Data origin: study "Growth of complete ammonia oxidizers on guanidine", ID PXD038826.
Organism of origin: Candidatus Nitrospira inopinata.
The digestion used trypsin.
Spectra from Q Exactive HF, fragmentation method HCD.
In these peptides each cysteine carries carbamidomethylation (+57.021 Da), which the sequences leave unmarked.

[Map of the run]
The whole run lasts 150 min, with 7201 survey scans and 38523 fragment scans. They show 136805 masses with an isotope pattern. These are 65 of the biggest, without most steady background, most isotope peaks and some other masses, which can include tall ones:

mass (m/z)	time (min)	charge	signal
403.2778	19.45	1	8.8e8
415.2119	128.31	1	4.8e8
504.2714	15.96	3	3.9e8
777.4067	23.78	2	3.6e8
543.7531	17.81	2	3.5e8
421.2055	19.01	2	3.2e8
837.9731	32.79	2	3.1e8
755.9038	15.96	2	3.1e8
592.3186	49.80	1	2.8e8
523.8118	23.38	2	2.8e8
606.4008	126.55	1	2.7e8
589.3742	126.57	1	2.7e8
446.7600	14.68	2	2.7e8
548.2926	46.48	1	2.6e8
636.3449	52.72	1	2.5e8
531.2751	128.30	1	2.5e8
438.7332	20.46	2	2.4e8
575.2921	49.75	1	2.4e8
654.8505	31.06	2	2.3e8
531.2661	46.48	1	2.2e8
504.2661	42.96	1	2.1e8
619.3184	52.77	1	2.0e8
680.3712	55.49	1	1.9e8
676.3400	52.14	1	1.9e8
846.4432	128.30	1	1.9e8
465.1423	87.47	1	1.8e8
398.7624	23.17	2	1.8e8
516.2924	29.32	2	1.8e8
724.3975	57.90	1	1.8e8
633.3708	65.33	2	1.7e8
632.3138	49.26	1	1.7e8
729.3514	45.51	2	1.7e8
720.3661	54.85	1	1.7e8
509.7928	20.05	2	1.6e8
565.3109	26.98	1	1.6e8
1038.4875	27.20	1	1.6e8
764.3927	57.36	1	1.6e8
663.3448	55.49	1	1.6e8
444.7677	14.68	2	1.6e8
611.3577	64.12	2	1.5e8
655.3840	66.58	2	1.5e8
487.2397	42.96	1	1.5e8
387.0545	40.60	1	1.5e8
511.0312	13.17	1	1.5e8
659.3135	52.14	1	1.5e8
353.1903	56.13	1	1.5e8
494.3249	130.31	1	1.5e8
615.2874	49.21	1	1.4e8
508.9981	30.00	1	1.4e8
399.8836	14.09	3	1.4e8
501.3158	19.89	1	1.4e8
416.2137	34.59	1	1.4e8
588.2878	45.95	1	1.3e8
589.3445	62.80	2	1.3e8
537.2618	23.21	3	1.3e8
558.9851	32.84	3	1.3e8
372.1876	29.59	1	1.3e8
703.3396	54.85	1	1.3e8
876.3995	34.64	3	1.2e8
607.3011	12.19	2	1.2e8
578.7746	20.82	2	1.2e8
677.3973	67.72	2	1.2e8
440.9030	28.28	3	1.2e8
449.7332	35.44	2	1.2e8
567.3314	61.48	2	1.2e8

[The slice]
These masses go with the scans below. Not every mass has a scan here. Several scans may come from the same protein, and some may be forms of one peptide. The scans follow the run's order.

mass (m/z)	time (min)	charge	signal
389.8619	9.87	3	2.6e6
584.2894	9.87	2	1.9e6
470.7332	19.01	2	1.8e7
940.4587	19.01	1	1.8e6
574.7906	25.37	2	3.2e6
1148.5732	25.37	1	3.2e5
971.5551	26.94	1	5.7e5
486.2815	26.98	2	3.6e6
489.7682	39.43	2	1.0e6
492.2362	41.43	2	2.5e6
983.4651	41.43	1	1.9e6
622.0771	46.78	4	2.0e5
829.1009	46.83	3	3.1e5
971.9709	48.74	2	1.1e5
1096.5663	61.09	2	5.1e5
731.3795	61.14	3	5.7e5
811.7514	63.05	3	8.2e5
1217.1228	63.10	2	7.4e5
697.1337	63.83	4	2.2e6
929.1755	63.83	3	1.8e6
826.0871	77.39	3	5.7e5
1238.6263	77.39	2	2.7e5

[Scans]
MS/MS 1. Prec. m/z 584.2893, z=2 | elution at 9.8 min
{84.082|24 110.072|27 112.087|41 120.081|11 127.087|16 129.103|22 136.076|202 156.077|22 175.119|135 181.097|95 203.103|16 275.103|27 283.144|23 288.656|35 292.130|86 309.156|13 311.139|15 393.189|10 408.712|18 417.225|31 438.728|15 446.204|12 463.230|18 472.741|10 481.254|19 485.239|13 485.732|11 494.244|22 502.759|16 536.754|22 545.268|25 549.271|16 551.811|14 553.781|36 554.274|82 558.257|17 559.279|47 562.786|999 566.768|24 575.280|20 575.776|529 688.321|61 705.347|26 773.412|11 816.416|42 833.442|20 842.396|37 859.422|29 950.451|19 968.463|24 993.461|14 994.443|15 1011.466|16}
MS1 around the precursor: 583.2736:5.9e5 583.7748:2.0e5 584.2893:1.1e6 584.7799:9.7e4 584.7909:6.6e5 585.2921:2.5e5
Best candidate: YQK[+43.0058]EGGMRR (confidence 85%); alternatively none of these (confidence 15%)
Fragment ions: 112.087 [imm(R-NH3)], 136.076 [imm(Y)], 175.119 [y1], 275.103 [b2-NH3], 288.656 [y5(2+)], 292.130 [b2], 438.728 [y7(2+)], 446.204 [b3-NH3], 463.230 [b3], 494.244 [y8-NH3(2+)], 502.759 [y8(2+)], 559.279 [y5-NH3], 575.280 [precursor-H2O(2+)], 575.776 [precursor-NH3(2+)], 688.321 [y6-NH3], 705.347 [y6], 859.422 [y7-NH3], 993.461 [b8]

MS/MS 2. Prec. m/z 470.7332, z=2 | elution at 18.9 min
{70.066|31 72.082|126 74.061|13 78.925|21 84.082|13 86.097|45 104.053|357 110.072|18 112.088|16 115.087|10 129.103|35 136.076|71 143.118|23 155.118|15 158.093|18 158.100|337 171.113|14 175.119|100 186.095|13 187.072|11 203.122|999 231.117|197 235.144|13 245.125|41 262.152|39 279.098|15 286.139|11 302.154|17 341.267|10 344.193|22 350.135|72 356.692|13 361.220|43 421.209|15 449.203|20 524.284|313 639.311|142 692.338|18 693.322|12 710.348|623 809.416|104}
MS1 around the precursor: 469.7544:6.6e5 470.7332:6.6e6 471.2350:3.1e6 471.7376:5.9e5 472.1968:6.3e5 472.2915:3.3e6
Best candidate: MVADYVSR (confidence 99%)
Fragment ions: 72.082 [imm(V)], 104.053 [imm(M)], 112.088 [imm(R-NH3)], 136.076 [imm(Y)], 143.118 [internal-VA-CO], 158.093 [y1-NH3], 171.113 [internal-VA], 175.119 [y1], 187.072 [internal-AD], 203.122 [a2], 231.117 [b2], 245.125 [y2-NH3], 262.152 [y2], 279.098 [internal-DY], 286.139 [internal-VAD], 302.154 [b3], 344.193 [y3-NH3], 350.135 [internal-ADY], 361.220 [y3], 449.203 [internal-VADY], 524.284 [y4], 639.311 [y5], 692.338 [y6-H2O], 693.322 [y6-NH3], 710.348 [y6], 809.416 [y7]

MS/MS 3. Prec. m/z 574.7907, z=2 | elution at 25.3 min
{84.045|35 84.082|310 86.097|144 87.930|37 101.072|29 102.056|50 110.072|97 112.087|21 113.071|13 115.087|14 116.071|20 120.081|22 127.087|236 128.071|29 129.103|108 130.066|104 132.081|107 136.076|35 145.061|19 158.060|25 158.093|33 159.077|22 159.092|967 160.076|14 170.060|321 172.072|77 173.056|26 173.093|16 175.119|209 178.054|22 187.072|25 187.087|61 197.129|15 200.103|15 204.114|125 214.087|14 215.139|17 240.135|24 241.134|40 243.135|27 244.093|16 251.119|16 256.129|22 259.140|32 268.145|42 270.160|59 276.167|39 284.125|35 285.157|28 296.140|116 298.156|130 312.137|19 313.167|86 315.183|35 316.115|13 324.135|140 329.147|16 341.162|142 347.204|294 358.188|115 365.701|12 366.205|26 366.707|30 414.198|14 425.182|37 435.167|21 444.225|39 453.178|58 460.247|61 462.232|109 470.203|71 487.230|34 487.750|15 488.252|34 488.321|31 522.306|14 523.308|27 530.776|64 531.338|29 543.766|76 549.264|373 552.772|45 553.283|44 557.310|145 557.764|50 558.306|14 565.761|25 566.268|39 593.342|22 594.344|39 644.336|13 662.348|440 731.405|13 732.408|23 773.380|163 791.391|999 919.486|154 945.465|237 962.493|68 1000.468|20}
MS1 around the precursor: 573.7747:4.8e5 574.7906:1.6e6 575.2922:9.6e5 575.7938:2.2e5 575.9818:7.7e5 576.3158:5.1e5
Best candidate: WK[+43.0058]ELSDATR (confidence 90%)
Fragment ions: 84.045 [imm(E-H2O)], 86.097 [imm(L/I)], 102.056 [imm(E)], 112.087 [imm(R-NH3)], 158.093 [y1-NH3], 159.077 [internal-DA-CO], 159.092 [imm(W)], 173.093 [internal-AT], 175.119 [y1], 187.072 [internal-DA], 215.139 [internal-EL-CO], 243.135 [internal-EL], 259.140 [y2-NH3], 276.167 [y2], 341.162 [b2-NH3], 347.204 [y3], 358.188 [b2], 444.225 [y4-H2O], 462.232 [y4], 470.203 [b3-NH3], 487.230 [b3], 549.264 [y5], 644.336 [y6-H2O], 662.348 [y6], 773.380 [y7-H2O], 791.391 [y7], 945.465 [y8-NH3], 962.493 [y8]

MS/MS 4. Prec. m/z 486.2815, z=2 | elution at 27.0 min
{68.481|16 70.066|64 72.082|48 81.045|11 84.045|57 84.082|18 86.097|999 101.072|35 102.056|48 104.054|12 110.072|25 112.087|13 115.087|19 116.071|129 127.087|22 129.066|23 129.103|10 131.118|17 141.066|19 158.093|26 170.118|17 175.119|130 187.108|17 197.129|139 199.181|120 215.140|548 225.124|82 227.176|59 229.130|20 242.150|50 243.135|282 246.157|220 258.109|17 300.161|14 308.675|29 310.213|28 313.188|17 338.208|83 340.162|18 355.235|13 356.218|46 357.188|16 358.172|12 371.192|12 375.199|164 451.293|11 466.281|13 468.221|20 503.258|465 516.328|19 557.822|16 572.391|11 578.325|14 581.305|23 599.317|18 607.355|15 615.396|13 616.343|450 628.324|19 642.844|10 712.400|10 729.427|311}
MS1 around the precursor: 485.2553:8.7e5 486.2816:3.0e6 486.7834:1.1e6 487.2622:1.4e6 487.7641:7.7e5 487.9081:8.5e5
Best candidate: ELLLQEAR (confidence 99%)
Fragment ions: 84.045 [imm(E-H2O)], 86.097 [imm(L/I)], 101.072 [imm(Q)], 102.056 [a1], 112.087 [imm(R-NH3)], 158.093 [y1-NH3], 175.119 [y1], 199.181 [internal-LL-CO], 215.140 [a2], 225.124 [b2-H2O], 227.176 [internal-LL], 229.130 [y2-NH3], 242.150 [internal-LQ], 243.135 [b2], 246.157 [y2], 258.109 [internal-QE], 300.161 [y5-NH3(2+)], 308.675 [y5(2+)], 338.208 [b3-H2O], 355.235 [internal-LLQ], 356.218 [b3], 357.188 [y3-H2O], 358.172 [y3-NH3], 371.192 [internal-LQE], 375.199 [y3], 451.293 [b4-H2O], 503.258 [y4], 599.317 [y5-NH3], 616.343 [y5], 712.400 [y6-NH3], 729.427 [y6]

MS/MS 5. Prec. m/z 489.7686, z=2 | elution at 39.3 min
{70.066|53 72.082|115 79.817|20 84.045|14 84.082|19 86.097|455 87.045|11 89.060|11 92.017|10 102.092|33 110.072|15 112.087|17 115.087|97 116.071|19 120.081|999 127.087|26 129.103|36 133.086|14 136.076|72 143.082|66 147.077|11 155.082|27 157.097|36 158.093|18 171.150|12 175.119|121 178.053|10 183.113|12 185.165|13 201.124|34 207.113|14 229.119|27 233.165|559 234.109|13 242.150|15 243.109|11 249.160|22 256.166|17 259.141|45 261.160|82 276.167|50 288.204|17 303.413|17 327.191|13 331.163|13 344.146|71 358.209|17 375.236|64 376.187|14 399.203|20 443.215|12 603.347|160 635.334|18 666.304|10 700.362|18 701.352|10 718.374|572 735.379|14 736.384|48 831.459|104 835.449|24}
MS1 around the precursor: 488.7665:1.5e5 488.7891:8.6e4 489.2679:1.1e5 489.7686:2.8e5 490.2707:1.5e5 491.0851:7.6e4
Best candidate: FLDDLVTR (confidence 90%)
Fragment ions: 72.082 [imm(V)], 86.097 [imm(L/I)], 112.087 [imm(R-NH3)], 120.081 [imm(F)], 158.093 [y1-NH3], 175.119 [y1], 183.113 [internal-VT-H2O], 201.124 [internal-VT], 229.119 [internal-LD], 233.165 [a2], 259.141 [y2-NH3], 261.160 [b2], 276.167 [y2], 344.146 [internal-LDD], 358.209 [y3-NH3], 375.236 [y3], 376.187 [b3], 443.215 [internal-DDLV], 603.347 [y5], 700.362 [y6-H2O], 701.352 [y6-NH3], 718.374 [y6], 831.459 [y7]

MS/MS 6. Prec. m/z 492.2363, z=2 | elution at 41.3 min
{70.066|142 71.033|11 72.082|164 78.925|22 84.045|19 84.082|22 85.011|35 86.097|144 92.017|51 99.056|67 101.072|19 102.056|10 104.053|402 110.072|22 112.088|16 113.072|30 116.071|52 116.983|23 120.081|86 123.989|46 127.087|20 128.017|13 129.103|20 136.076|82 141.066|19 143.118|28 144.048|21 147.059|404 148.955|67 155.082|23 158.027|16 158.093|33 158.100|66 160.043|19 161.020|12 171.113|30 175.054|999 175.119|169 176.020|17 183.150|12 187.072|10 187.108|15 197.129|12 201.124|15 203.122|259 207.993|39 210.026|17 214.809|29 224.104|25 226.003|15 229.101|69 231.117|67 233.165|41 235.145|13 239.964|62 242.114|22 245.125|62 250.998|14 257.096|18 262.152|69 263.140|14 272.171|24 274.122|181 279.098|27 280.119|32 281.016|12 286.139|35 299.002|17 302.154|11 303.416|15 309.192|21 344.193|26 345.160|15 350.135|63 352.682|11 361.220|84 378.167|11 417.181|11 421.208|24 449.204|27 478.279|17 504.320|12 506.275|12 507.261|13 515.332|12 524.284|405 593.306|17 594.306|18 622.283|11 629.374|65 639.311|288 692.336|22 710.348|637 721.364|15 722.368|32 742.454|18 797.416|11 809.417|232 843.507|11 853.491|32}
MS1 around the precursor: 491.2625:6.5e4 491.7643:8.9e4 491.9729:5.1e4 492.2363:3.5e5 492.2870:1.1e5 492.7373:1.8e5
Compared with scan 2, this peptide measures about 43.01 Da heavier. Recurring here: scan 2's y1, y2, y3, y4, y5, y6 and y7. Shifted by that mass: that scan's b2 to 274.122, b3 to 345.160.
Best candidate: [+43.0058]-MVADYVSR (confidence 90%)
Fragment ions: 72.082 [imm(V)], 104.053 [imm(M)], 112.088 [imm(R-NH3)], 136.076 [imm(Y)], 143.118 [internal-VA-CO], 147.059 [a1], 158.093 [y1-NH3], 171.113 [internal-VA], 175.054 [b1], 175.119 [y1], 187.072 [internal-AD], 187.108 [internal-VS], 235.145 [internal-YV-CO], 245.125 [y2-NH3], 262.152 [y2], 263.140 [internal-YV], 274.122 [b2], 279.098 [internal-DY], 286.139 [internal-VAD], 344.193 [y3-NH3], 345.160 [b3], 350.135 [internal-ADY], 361.220 [y3], 378.167 [internal-DYV], 449.204 [internal-VADY], 506.275 [y4-H2O], 507.261 [y4-NH3], 524.284 [y4], 622.283 [y5-NH3], 639.311 [y5], 692.336 [y6-H2O], 710.348 [y6], 809.417 [y7]

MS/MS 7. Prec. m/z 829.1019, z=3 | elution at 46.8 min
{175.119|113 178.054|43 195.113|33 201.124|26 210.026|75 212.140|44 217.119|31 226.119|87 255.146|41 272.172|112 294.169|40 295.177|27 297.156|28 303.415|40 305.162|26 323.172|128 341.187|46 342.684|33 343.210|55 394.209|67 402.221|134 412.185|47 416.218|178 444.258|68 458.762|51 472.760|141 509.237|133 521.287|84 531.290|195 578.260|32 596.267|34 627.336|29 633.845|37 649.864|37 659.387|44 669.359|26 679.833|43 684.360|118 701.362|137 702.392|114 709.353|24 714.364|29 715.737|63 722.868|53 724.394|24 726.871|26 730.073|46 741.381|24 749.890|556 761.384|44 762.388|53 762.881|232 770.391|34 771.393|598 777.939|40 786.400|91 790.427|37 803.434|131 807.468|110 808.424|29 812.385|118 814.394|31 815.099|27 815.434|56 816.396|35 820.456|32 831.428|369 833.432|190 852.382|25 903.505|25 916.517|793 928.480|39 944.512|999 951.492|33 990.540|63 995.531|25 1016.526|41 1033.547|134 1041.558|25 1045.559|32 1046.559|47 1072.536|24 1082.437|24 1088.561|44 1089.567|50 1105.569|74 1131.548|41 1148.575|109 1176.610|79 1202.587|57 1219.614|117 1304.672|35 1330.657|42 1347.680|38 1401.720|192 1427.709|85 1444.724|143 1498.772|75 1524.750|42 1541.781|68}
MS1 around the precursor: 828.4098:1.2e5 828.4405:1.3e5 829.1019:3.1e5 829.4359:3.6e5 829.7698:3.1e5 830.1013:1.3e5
Best candidate: HRGYLGFLPPQADSLMK[+43.0058]STAPR (confidence 85%); alternatively none of these (confidence 15%)
Fragment ions: 175.119 [y1], 195.113 [internal-PP], 201.124 [internal-SL], 226.119 [internal-PQ], 255.146 [y2-NH3], 272.172 [y2], 294.169 [b2], 297.156 [internal-PQA], 323.172 [internal-PPQ], 342.684 [b6(2+)], 343.210 [y3], 394.209 [internal-PPQA], 412.185 [internal-PQAD], 416.218 [b7(2+)], 444.258 [y4], 472.760 [b8(2+)], 509.237 [internal-PPQAD], 521.287 [b9(2+)], 531.290 [y5], 596.267 [internal-PPQADS], 627.336 [b5], 633.845 [b11(2+)], 669.359 [b12(2+)], 684.360 [b6], 702.392 [y6], 722.868 [y13(2+)], 726.871 [b13(2+)], 761.384 [b14-H2O(2+)], 762.388 [y14-H2O(2+)], 762.881 [y14-NH3(2+)], 770.391 [b14(2+)], 771.393 [y14(2+)], 803.434 [a7], 814.394 [b7-NH3], 831.428 [b7], 833.432 [y7], 916.517 [a8], 944.512 [b8], 1016.526 [y9-NH3], 1033.547 [y9], 1041.558 [b9], 1131.548 [y10-NH3], 1148.575 [y10], 1202.587 [y11-NH3], 1219.614 [y11], 1330.657 [y12-NH3], 1347.680 [y12], 1427.709 [y13-NH3], 1444.724 [y13], 1524.750 [y14-NH3], 1541.781 [y14]

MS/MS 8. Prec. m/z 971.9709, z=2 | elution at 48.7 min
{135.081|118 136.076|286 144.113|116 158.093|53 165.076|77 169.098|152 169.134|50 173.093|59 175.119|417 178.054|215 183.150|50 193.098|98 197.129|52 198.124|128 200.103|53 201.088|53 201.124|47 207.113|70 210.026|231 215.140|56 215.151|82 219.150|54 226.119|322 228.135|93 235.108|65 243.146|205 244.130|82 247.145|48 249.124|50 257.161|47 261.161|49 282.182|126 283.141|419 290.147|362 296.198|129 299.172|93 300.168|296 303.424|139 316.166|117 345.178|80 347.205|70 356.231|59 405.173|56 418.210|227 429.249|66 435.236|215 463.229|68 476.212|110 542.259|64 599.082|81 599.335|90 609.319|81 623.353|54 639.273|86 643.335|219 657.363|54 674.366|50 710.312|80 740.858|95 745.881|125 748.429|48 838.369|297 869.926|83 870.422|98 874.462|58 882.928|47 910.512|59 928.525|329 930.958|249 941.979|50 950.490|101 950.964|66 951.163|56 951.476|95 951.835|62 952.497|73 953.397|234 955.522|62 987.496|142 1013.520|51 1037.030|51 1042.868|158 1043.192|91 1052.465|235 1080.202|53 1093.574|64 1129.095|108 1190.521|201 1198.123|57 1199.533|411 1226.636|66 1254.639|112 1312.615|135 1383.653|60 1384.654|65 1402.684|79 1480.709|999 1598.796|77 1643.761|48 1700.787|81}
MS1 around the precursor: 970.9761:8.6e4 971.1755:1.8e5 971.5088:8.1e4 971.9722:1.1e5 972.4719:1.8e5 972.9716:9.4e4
Best candidate: K[+43.0058]AGYPALFVDQAYADDR (confidence 85%); alternatively [+43.0058]-KAGYPALFVDQAYADDR (confidence 5%)
Fragment ions (top candidate): 136.076 [imm(Y)], 144.113 [a1], 158.093 [y1-NH3], 169.098 [internal-PA], 175.119 [y1], 200.103 [internal-QA], 207.113 [internal-AY-CO], 215.151 [a2], 219.150 [internal-FV-CO], 226.119 [b2-NH3], 235.108 [internal-AY], 243.146 [b2], 247.145 [internal-FV], 261.161 [internal-LF], 282.182 [internal-PAL], 283.141 [b3-NH3], 290.147 [y2], 300.168 [b3], 405.173 [y3], 429.249 [internal-PALF], 435.236 [a4], 463.229 [b4], 476.212 [y4], 639.273 [y5], 710.312 [y6], 740.858 [y13(2+)], 838.369 [y7], 953.397 [y8], 1052.465 [y9], 1199.533 [y10], 1312.615 [y11], 1383.653 [y12], 1384.654 [y12 M+1], 1480.709 [y13], 1643.761 [y14], 1700.787 [y15]

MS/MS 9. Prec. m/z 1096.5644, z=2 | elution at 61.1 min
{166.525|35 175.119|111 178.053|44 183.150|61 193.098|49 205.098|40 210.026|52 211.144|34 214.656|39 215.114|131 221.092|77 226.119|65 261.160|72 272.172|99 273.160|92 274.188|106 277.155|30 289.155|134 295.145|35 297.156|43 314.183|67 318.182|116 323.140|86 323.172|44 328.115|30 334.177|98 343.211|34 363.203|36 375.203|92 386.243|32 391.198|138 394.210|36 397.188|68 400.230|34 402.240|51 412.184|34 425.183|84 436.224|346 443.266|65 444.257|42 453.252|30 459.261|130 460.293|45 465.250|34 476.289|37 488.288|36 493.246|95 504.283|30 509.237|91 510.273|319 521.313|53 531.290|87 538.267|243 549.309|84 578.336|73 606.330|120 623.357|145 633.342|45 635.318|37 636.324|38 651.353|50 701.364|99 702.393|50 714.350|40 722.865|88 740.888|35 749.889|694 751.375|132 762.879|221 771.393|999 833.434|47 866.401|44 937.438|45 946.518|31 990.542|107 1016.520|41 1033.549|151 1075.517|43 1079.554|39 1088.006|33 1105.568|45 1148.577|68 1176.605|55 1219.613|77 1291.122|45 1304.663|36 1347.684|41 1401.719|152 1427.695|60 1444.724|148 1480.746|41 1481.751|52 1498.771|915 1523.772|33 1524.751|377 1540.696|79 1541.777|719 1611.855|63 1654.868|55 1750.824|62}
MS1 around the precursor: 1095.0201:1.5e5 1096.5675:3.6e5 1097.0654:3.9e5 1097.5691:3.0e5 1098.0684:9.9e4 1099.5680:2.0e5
Compared with scan 7, this peptide measures about 293.17 Da lighter. The peaks in common include scan 7's y9, y10, y11, y12, y13, y13(2+), y14 and y14(2+). Moved by the same mass: that scan's b6 to 391.198 (b4 here), b7 to 538.267 (b5 here), b8 to 651.353 (b6 here).
Best candidate: GYLGFLPPQADSLMK[+43.0058]STAPR (confidence 90%)
Fragment ions: 175.119 [y1], 183.150 [internal-LP-CO], 193.098 [a2], 205.098 [internal-GF], 211.144 [internal-LP], 221.092 [b2], 226.119 [internal-PQ], 261.160 [internal-FL], 272.172 [y2], 277.155 [internal-YL], 297.156 [internal-PQA], 318.182 [internal-LGF], 323.172 [internal-PPQ], 334.177 [b3], 343.211 [y3], 363.203 [a4], 391.198 [b4], 394.210 [internal-PPQA], 412.184 [internal-PQAD], 444.257 [y4], 509.237 [internal-PPQAD], 510.273 [a5], 531.290 [y5], 538.267 [b5], 623.357 [a6], 633.342 [b6-H2O], 651.353 [b6], 702.393 [y6], 714.350 [y13-NH3(2+)], 722.865 [y13(2+)], 762.879 [y14-NH3(2+)], 771.393 [y14(2+)], 833.434 [y7], 946.518 [y8], 1016.520 [y9-NH3], 1033.549 [y9], 1148.577 [y10], 1219.613 [y11], 1347.684 [y12], 1427.695 [y13-NH3], 1444.724 [y13], 1523.772 [y14-H2O], 1524.751 [y14-NH3], 1541.777 [y14], 1654.868 [y15]

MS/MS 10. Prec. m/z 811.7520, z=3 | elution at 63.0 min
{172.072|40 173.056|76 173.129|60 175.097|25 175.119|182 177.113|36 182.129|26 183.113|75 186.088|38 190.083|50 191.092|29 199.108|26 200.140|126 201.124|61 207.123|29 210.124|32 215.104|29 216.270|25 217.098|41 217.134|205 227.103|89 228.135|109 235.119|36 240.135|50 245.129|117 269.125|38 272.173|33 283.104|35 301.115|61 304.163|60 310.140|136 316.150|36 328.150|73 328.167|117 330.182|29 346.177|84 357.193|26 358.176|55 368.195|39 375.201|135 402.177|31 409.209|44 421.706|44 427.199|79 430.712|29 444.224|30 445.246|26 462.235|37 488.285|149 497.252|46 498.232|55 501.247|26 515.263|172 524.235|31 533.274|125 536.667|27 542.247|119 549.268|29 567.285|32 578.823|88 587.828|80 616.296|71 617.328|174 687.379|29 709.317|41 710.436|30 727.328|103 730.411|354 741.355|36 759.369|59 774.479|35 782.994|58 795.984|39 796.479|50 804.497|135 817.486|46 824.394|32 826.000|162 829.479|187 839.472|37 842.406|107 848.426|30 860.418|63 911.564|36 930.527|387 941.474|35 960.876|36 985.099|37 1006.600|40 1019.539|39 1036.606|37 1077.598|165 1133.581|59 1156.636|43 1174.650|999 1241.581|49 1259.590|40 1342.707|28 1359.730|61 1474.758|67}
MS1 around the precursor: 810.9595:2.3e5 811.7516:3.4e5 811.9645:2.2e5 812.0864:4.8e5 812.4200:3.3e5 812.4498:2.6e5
Best candidate: QVFSAPETVDGQPFTVLELAER (confidence 99%)
Fragment ions: 173.056 [internal-DG], 173.129 [internal-TV-CO], 175.119 [y1], 183.113 [internal-TV-H2O], 186.088 [internal-GQ], 199.108 [internal-PE-CO], 200.140 [a2], 201.124 [internal-TV], 210.124 [b2-H2O], 215.104 [internal-VD], 217.134 [internal-PF-CO], 227.103 [internal-PE], 228.135 [b2], 245.129 [internal-PF], 301.115 [internal-DGQ], 304.163 [y2], 310.140 [internal-PET-H2O], 316.150 [internal-TVD], 328.150 [internal-PET], 328.167 [internal-PFT-H2O], 346.177 [internal-PFT], 357.193 [b3-H2O], 358.176 [b3-NH3], 375.201 [b3], 444.224 [b4-H2O], 445.246 [internal-PFTV], 462.235 [b4], 488.285 [y4], 515.263 [b5-H2O], 533.274 [b5], 542.247 [internal-PETVD], 578.823 [y10-H2O(2+)], 587.828 [y10(2+)], 617.328 [y5], 730.411 [y6], 741.355 [b7-H2O], 759.369 [b7], 829.479 [y7], 842.406 [b8-H2O], 860.418 [b8], 930.527 [y8], 941.474 [b9-H2O], 1077.598 [y9], 1156.636 [y10-H2O], 1174.650 [y10], 1241.581 [b12-H2O], 1259.590 [b12], 1342.707 [y12-NH3], 1359.730 [y12], 1474.758 [y13]

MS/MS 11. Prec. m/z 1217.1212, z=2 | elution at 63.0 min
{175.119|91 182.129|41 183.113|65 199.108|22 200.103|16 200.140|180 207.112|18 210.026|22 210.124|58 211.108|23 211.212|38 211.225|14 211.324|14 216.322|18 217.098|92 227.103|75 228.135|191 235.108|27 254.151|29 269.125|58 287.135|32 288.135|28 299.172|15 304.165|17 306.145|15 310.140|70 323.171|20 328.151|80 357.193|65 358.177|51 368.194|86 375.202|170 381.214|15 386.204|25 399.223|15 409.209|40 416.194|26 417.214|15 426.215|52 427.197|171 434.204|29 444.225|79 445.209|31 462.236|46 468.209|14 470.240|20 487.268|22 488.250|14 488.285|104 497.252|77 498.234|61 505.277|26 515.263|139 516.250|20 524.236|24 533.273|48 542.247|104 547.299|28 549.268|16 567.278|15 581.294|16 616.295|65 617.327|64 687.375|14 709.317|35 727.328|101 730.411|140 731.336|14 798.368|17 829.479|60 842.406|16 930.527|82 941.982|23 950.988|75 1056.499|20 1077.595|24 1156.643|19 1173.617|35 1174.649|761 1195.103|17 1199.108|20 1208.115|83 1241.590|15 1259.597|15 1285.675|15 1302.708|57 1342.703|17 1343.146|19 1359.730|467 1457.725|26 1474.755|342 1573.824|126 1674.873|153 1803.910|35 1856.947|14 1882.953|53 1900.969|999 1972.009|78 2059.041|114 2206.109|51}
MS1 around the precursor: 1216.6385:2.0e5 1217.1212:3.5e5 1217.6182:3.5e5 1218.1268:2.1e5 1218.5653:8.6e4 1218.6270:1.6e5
Same neutral mass as scan 10, at another charge and at about the same time. Recurring here: that scan's y5, y6, y7, y8, y9, y10, y12 and y13.
Best candidate: QVFSAPETVDGQPFTVLELAER (confidence 99%)
Fragment ions: 175.119 [y1], 199.108 [internal-PE-CO], 200.140 [a2], 207.112 [internal-FS-CO], 210.124 [b2-H2O], 211.108 [b2-NH3], 217.098 [internal-FS-H2O], 227.103 [internal-PE], 228.135 [b2], 235.108 [internal-FS], 287.135 [y2-NH3], 288.135 [internal-FSA-H2O], 304.165 [y2], 306.145 [internal-FSA], 310.140 [internal-PET-H2O], 328.151 [internal-PET], 357.193 [b3-H2O], 358.177 [b3-NH3], 375.202 [b3], 444.225 [b4-H2O], 445.209 [b4-NH3], 462.236 [b4], 488.285 [y4], 505.277 [a5], 515.263 [b5-H2O], 516.250 [b5-NH3], 533.273 [b5], 542.247 [internal-PETVD], 617.327 [y5], 687.375 [internal-PFTVLE], 730.411 [y6], 829.479 [y7], 842.406 [b8-H2O], 930.527 [y8], 941.982 [y17-H2O(2+)], 950.988 [y17(2+)], 1056.499 [b10-H2O], 1077.595 [y9], 1156.643 [y10-H2O], 1174.649 [y10], 1208.115 [precursor-H2O(2+)], 1241.590 [b12-H2O], 1259.597 [b12], 1285.675 [y11-NH3], 1302.708 [y11], 1342.703 [y12-NH3], 1359.730 [y12], 1457.725 [y13-NH3], 1474.755 [y13], 1573.824 [y14], 1674.873 [y15], 1803.910 [y16], 1882.953 [y17-H2O], 1900.969 [y17], 1972.009 [y18], 2059.041 [b19], 2206.109 [y20]

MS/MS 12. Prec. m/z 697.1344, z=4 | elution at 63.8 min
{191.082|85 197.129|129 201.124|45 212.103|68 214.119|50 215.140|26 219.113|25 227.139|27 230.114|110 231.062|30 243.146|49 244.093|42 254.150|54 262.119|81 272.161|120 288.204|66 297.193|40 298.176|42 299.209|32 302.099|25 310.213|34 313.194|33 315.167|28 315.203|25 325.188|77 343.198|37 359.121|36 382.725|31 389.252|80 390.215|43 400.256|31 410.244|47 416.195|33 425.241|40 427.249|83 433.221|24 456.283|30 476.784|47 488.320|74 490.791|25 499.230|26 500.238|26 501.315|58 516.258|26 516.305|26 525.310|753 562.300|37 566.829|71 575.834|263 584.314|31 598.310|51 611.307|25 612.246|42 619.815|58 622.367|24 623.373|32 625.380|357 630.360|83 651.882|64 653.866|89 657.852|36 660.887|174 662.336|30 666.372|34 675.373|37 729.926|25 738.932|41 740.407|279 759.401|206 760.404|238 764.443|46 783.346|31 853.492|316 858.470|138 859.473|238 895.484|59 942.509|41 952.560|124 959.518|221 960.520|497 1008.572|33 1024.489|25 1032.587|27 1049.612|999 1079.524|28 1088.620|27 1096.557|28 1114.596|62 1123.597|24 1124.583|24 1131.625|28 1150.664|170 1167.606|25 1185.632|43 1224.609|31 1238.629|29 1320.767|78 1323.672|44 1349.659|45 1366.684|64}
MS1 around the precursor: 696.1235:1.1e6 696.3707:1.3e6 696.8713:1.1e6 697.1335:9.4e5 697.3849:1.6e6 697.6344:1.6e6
Best candidate: AASLLK[+43.0058]HMLDDAGVGLTPVIDHVTIR (confidence 90%)
Fragment ions: 197.129 [internal-PV], 201.124 [internal-SL], 212.103 [b3-H2O], 214.119 [internal-GVG], 215.140 [internal-LT], 230.114 [b3], 231.062 [internal-DD], 244.093 [internal-DAG], 254.150 [internal-ASL-H2O], 272.161 [internal-ASL], 288.204 [y2], 298.176 [internal-TPV], 302.099 [internal-DDA], 310.213 [internal-PVI], 313.194 [y5(2+)], 315.203 [a4], 325.188 [b4-H2O], 343.198 [b4], 359.121 [internal-DDAG], 382.725 [b7(2+)], 389.252 [y3], 425.241 [internal-PVID], 427.249 [y7(2+)], 456.283 [b5], 476.784 [y8(2+)], 488.320 [y4], 516.305 [y9-H2O(2+)], 525.310 [y9(2+)], 562.300 [b10(2+)], 566.829 [y10-H2O(2+)], 575.834 [y10(2+)], 611.307 [b11-NH3(2+)], 619.815 [b11(2+)], 623.373 [y11-H2O(2+)], 625.380 [y5], 651.882 [y12-H2O(2+)], 660.887 [y12(2+)], 729.926 [y14-H2O(2+)], 738.932 [y14(2+)], 740.407 [y6], 764.443 [b7], 853.492 [y7], 895.484 [b8], 952.560 [y8], 1008.572 [b9], 1032.587 [y9-NH3], 1049.612 [y9], 1123.597 [b10], 1150.664 [y10], 1238.629 [b11], 1320.767 [y12], 1349.659 [b13-NH3], 1366.684 [b13]

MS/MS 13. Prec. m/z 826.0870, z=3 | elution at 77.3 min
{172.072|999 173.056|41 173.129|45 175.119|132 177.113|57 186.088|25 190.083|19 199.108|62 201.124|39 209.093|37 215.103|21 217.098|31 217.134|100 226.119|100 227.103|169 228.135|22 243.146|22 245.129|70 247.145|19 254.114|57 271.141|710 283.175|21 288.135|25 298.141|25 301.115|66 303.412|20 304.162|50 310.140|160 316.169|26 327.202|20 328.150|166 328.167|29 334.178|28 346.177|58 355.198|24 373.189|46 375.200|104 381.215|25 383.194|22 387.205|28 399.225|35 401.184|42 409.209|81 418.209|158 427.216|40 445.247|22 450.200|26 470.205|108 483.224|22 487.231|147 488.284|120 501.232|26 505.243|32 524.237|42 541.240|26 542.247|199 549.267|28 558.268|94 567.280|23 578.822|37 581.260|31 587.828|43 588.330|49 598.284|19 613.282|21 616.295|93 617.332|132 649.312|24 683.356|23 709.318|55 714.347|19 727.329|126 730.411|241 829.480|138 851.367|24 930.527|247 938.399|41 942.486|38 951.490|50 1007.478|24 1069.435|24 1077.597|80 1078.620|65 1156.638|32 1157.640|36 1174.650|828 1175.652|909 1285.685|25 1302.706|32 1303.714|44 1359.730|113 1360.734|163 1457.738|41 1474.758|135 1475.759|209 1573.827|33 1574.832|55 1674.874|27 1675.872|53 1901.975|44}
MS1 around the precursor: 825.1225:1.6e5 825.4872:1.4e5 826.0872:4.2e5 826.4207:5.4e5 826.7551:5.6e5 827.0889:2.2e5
Compared with scan 10, this peptide measures about 43.01 Da heavier. The peaks in common include that scan's y6, y7, y8, y9, y10, y10(2+), y12 and y13. Shifted by that mass: that scan's b2 to 271.141, b3 to 418.209, b4 to 505.243.
Best candidate: [+43.0058]-QVFSAPETVDGQPFTVLELAER (confidence 90%)
Fragment ions: 172.072 [b1], 173.056 [internal-DG], 173.129 [internal-TV-CO], 175.119 [y1], 186.088 [internal-GQ], 199.108 [internal-PE-CO], 201.124 [internal-TV], 209.093 [internal-PE-H2O], 215.103 [internal-VD], 217.134 [internal-PF-CO], 226.119 [internal-QP], 227.103 [internal-PE], 243.146 [a2], 245.129 [internal-PF], 247.145 [internal-VF], 254.114 [b2-NH3], 271.141 [b2], 298.141 [internal-APE], 301.115 [internal-DGQ], 304.162 [y2], 310.140 [internal-PET-H2O], 316.169 [internal-VFS-H2O], 328.150 [internal-PET], 328.167 [internal-PFT-H2O], 334.178 [internal-VFS], 346.177 [internal-PFT], 373.189 [internal-QPF], 375.200 [y3], 401.184 [b3-NH3], 418.209 [b3], 445.247 [internal-PFTV], 487.231 [b4-H2O], 488.284 [y4], 505.243 [b4], 542.247 [internal-PETVD], 558.268 [b5-H2O], 578.822 [y10-H2O(2+)], 587.828 [y10(2+)], 588.330 [y10(2+) M+1], 617.332 [y5], 730.411 [y6], 829.480 [y7], 930.527 [y8], 1077.597 [y9], 1156.638 [y10-H2O], 1157.640 [y10-H2O M+1], 1174.650 [y10], 1175.652 [y10 M+1], 1285.685 [y11-NH3], 1302.706 [y11], 1303.714 [y11 M+1], 1359.730 [y12], 1360.734 [y12 M+1], 1457.738 [y13-NH3], 1474.758 [y13], 1475.759 [y13 M+1], 1573.827 [y14], 1574.832 [y14 M+1], 1674.874 [y15], 1675.872 [y15 M+1]

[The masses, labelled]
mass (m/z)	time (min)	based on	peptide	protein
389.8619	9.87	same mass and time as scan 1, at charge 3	YQK[+43.0058]EGGMRR	peptidylprolyl isomerase (A0A0S4KVQ5)
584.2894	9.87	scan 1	YQK[+43.0058]EGGMRR	peptidylprolyl isomerase (A0A0S4KVQ5)
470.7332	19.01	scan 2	MVADYVSR	2-oxoadipate dioxygenase/decarboxylase (A0A0S4KV38)
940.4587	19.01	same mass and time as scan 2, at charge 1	MVADYVSR	2-oxoadipate dioxygenase/decarboxylase (A0A0S4KV38)
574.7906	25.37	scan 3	WK[+43.0058]ELSDATR	peptidylprolyl isomerase (A0A0S4KVQ5)
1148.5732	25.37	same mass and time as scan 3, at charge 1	WK[+43.0058]ELSDATR	peptidylprolyl isomerase (A0A0S4KVQ5)
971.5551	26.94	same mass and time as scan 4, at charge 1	ELLLQEAR	peptidylprolyl isomerase (A0A0S4KVQ5)
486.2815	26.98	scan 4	ELLLQEAR	peptidylprolyl isomerase (A0A0S4KVQ5)
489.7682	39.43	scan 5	FLDDLVTR	peptidylprolyl isomerase (A0A0S4KVQ5)
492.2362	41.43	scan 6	[+43.0058]-MVADYVSR	2-oxoadipate dioxygenase/decarboxylase (A0A0S4KV38)
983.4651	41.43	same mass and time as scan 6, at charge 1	[+43.0058]-MVADYVSR	2-oxoadipate dioxygenase/decarboxylase (A0A0S4KV38)
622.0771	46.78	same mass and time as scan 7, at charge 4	HRGYLGFLPPQADSLMK[+43.0058]STAPR	2-oxoadipate dioxygenase/decarboxylase (A0A0S4KV38)
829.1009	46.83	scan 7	HRGYLGFLPPQADSLMK[+43.0058]STAPR	2-oxoadipate dioxygenase/decarboxylase (A0A0S4KV38)
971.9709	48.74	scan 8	K[+43.0058]AGYPALFVDQAYADDR (site uncertain)	2-oxoadipate dioxygenase/decarboxylase (A0A0S4KV38)
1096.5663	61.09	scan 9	GYLGFLPPQADSLMK[+43.0058]STAPR	2-oxoadipate dioxygenase/decarboxylase (A0A0S4KV38)
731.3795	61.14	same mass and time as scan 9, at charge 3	GYLGFLPPQADSLMK[+43.0058]STAPR	2-oxoadipate dioxygenase/decarboxylase (A0A0S4KV38)
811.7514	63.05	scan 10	QVFSAPETVDGQPFTVLELAER	2-oxoadipate dioxygenase/decarboxylase (A0A0S4KV38)
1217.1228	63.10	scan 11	QVFSAPETVDGQPFTVLELAER	2-oxoadipate dioxygenase/decarboxylase (A0A0S4KV38)
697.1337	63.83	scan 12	AASLLK[+43.0058]HMLDDAGVGLTPVIDHVTIR	2-oxoadipate dioxygenase/decarboxylase (A0A0S4KV38)
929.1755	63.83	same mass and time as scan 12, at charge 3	AASLLK[+43.0058]HMLDDAGVGLTPVIDHVTIR	2-oxoadipate dioxygenase/decarboxylase (A0A0S4KV38)
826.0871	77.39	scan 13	[+43.0058]-QVFSAPETVDGQPFTVLELAER	2-oxoadipate dioxygenase/decarboxylase (A0A0S4KV38)
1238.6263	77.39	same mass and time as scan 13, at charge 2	[+43.0058]-QVFSAPETVDGQPFTVLELAER	2-oxoadipate dioxygenase/decarboxylase (A0A0S4KV38)

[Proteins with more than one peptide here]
- Scans 1, 3, 4 and 5: 4 peptides of peptidylprolyl isomerase (NITINOP_1468, A0A0S4KVQ5, Candidatus Nitrospira). These scans cover residues 71-79 and 82-106 of its 311 residues.
- Scans 2, 6, 7, 8, 9, 10, 11, 12 and 13: 6 peptides of 2-oxoadipate dioxygenase/decarboxylase (NITINOP_2691, A0A0S4KV38, Candidatus Nitrospira). These scans cover residues 14-21, 24-49, 83-99 and 155-198 of its 198 residues.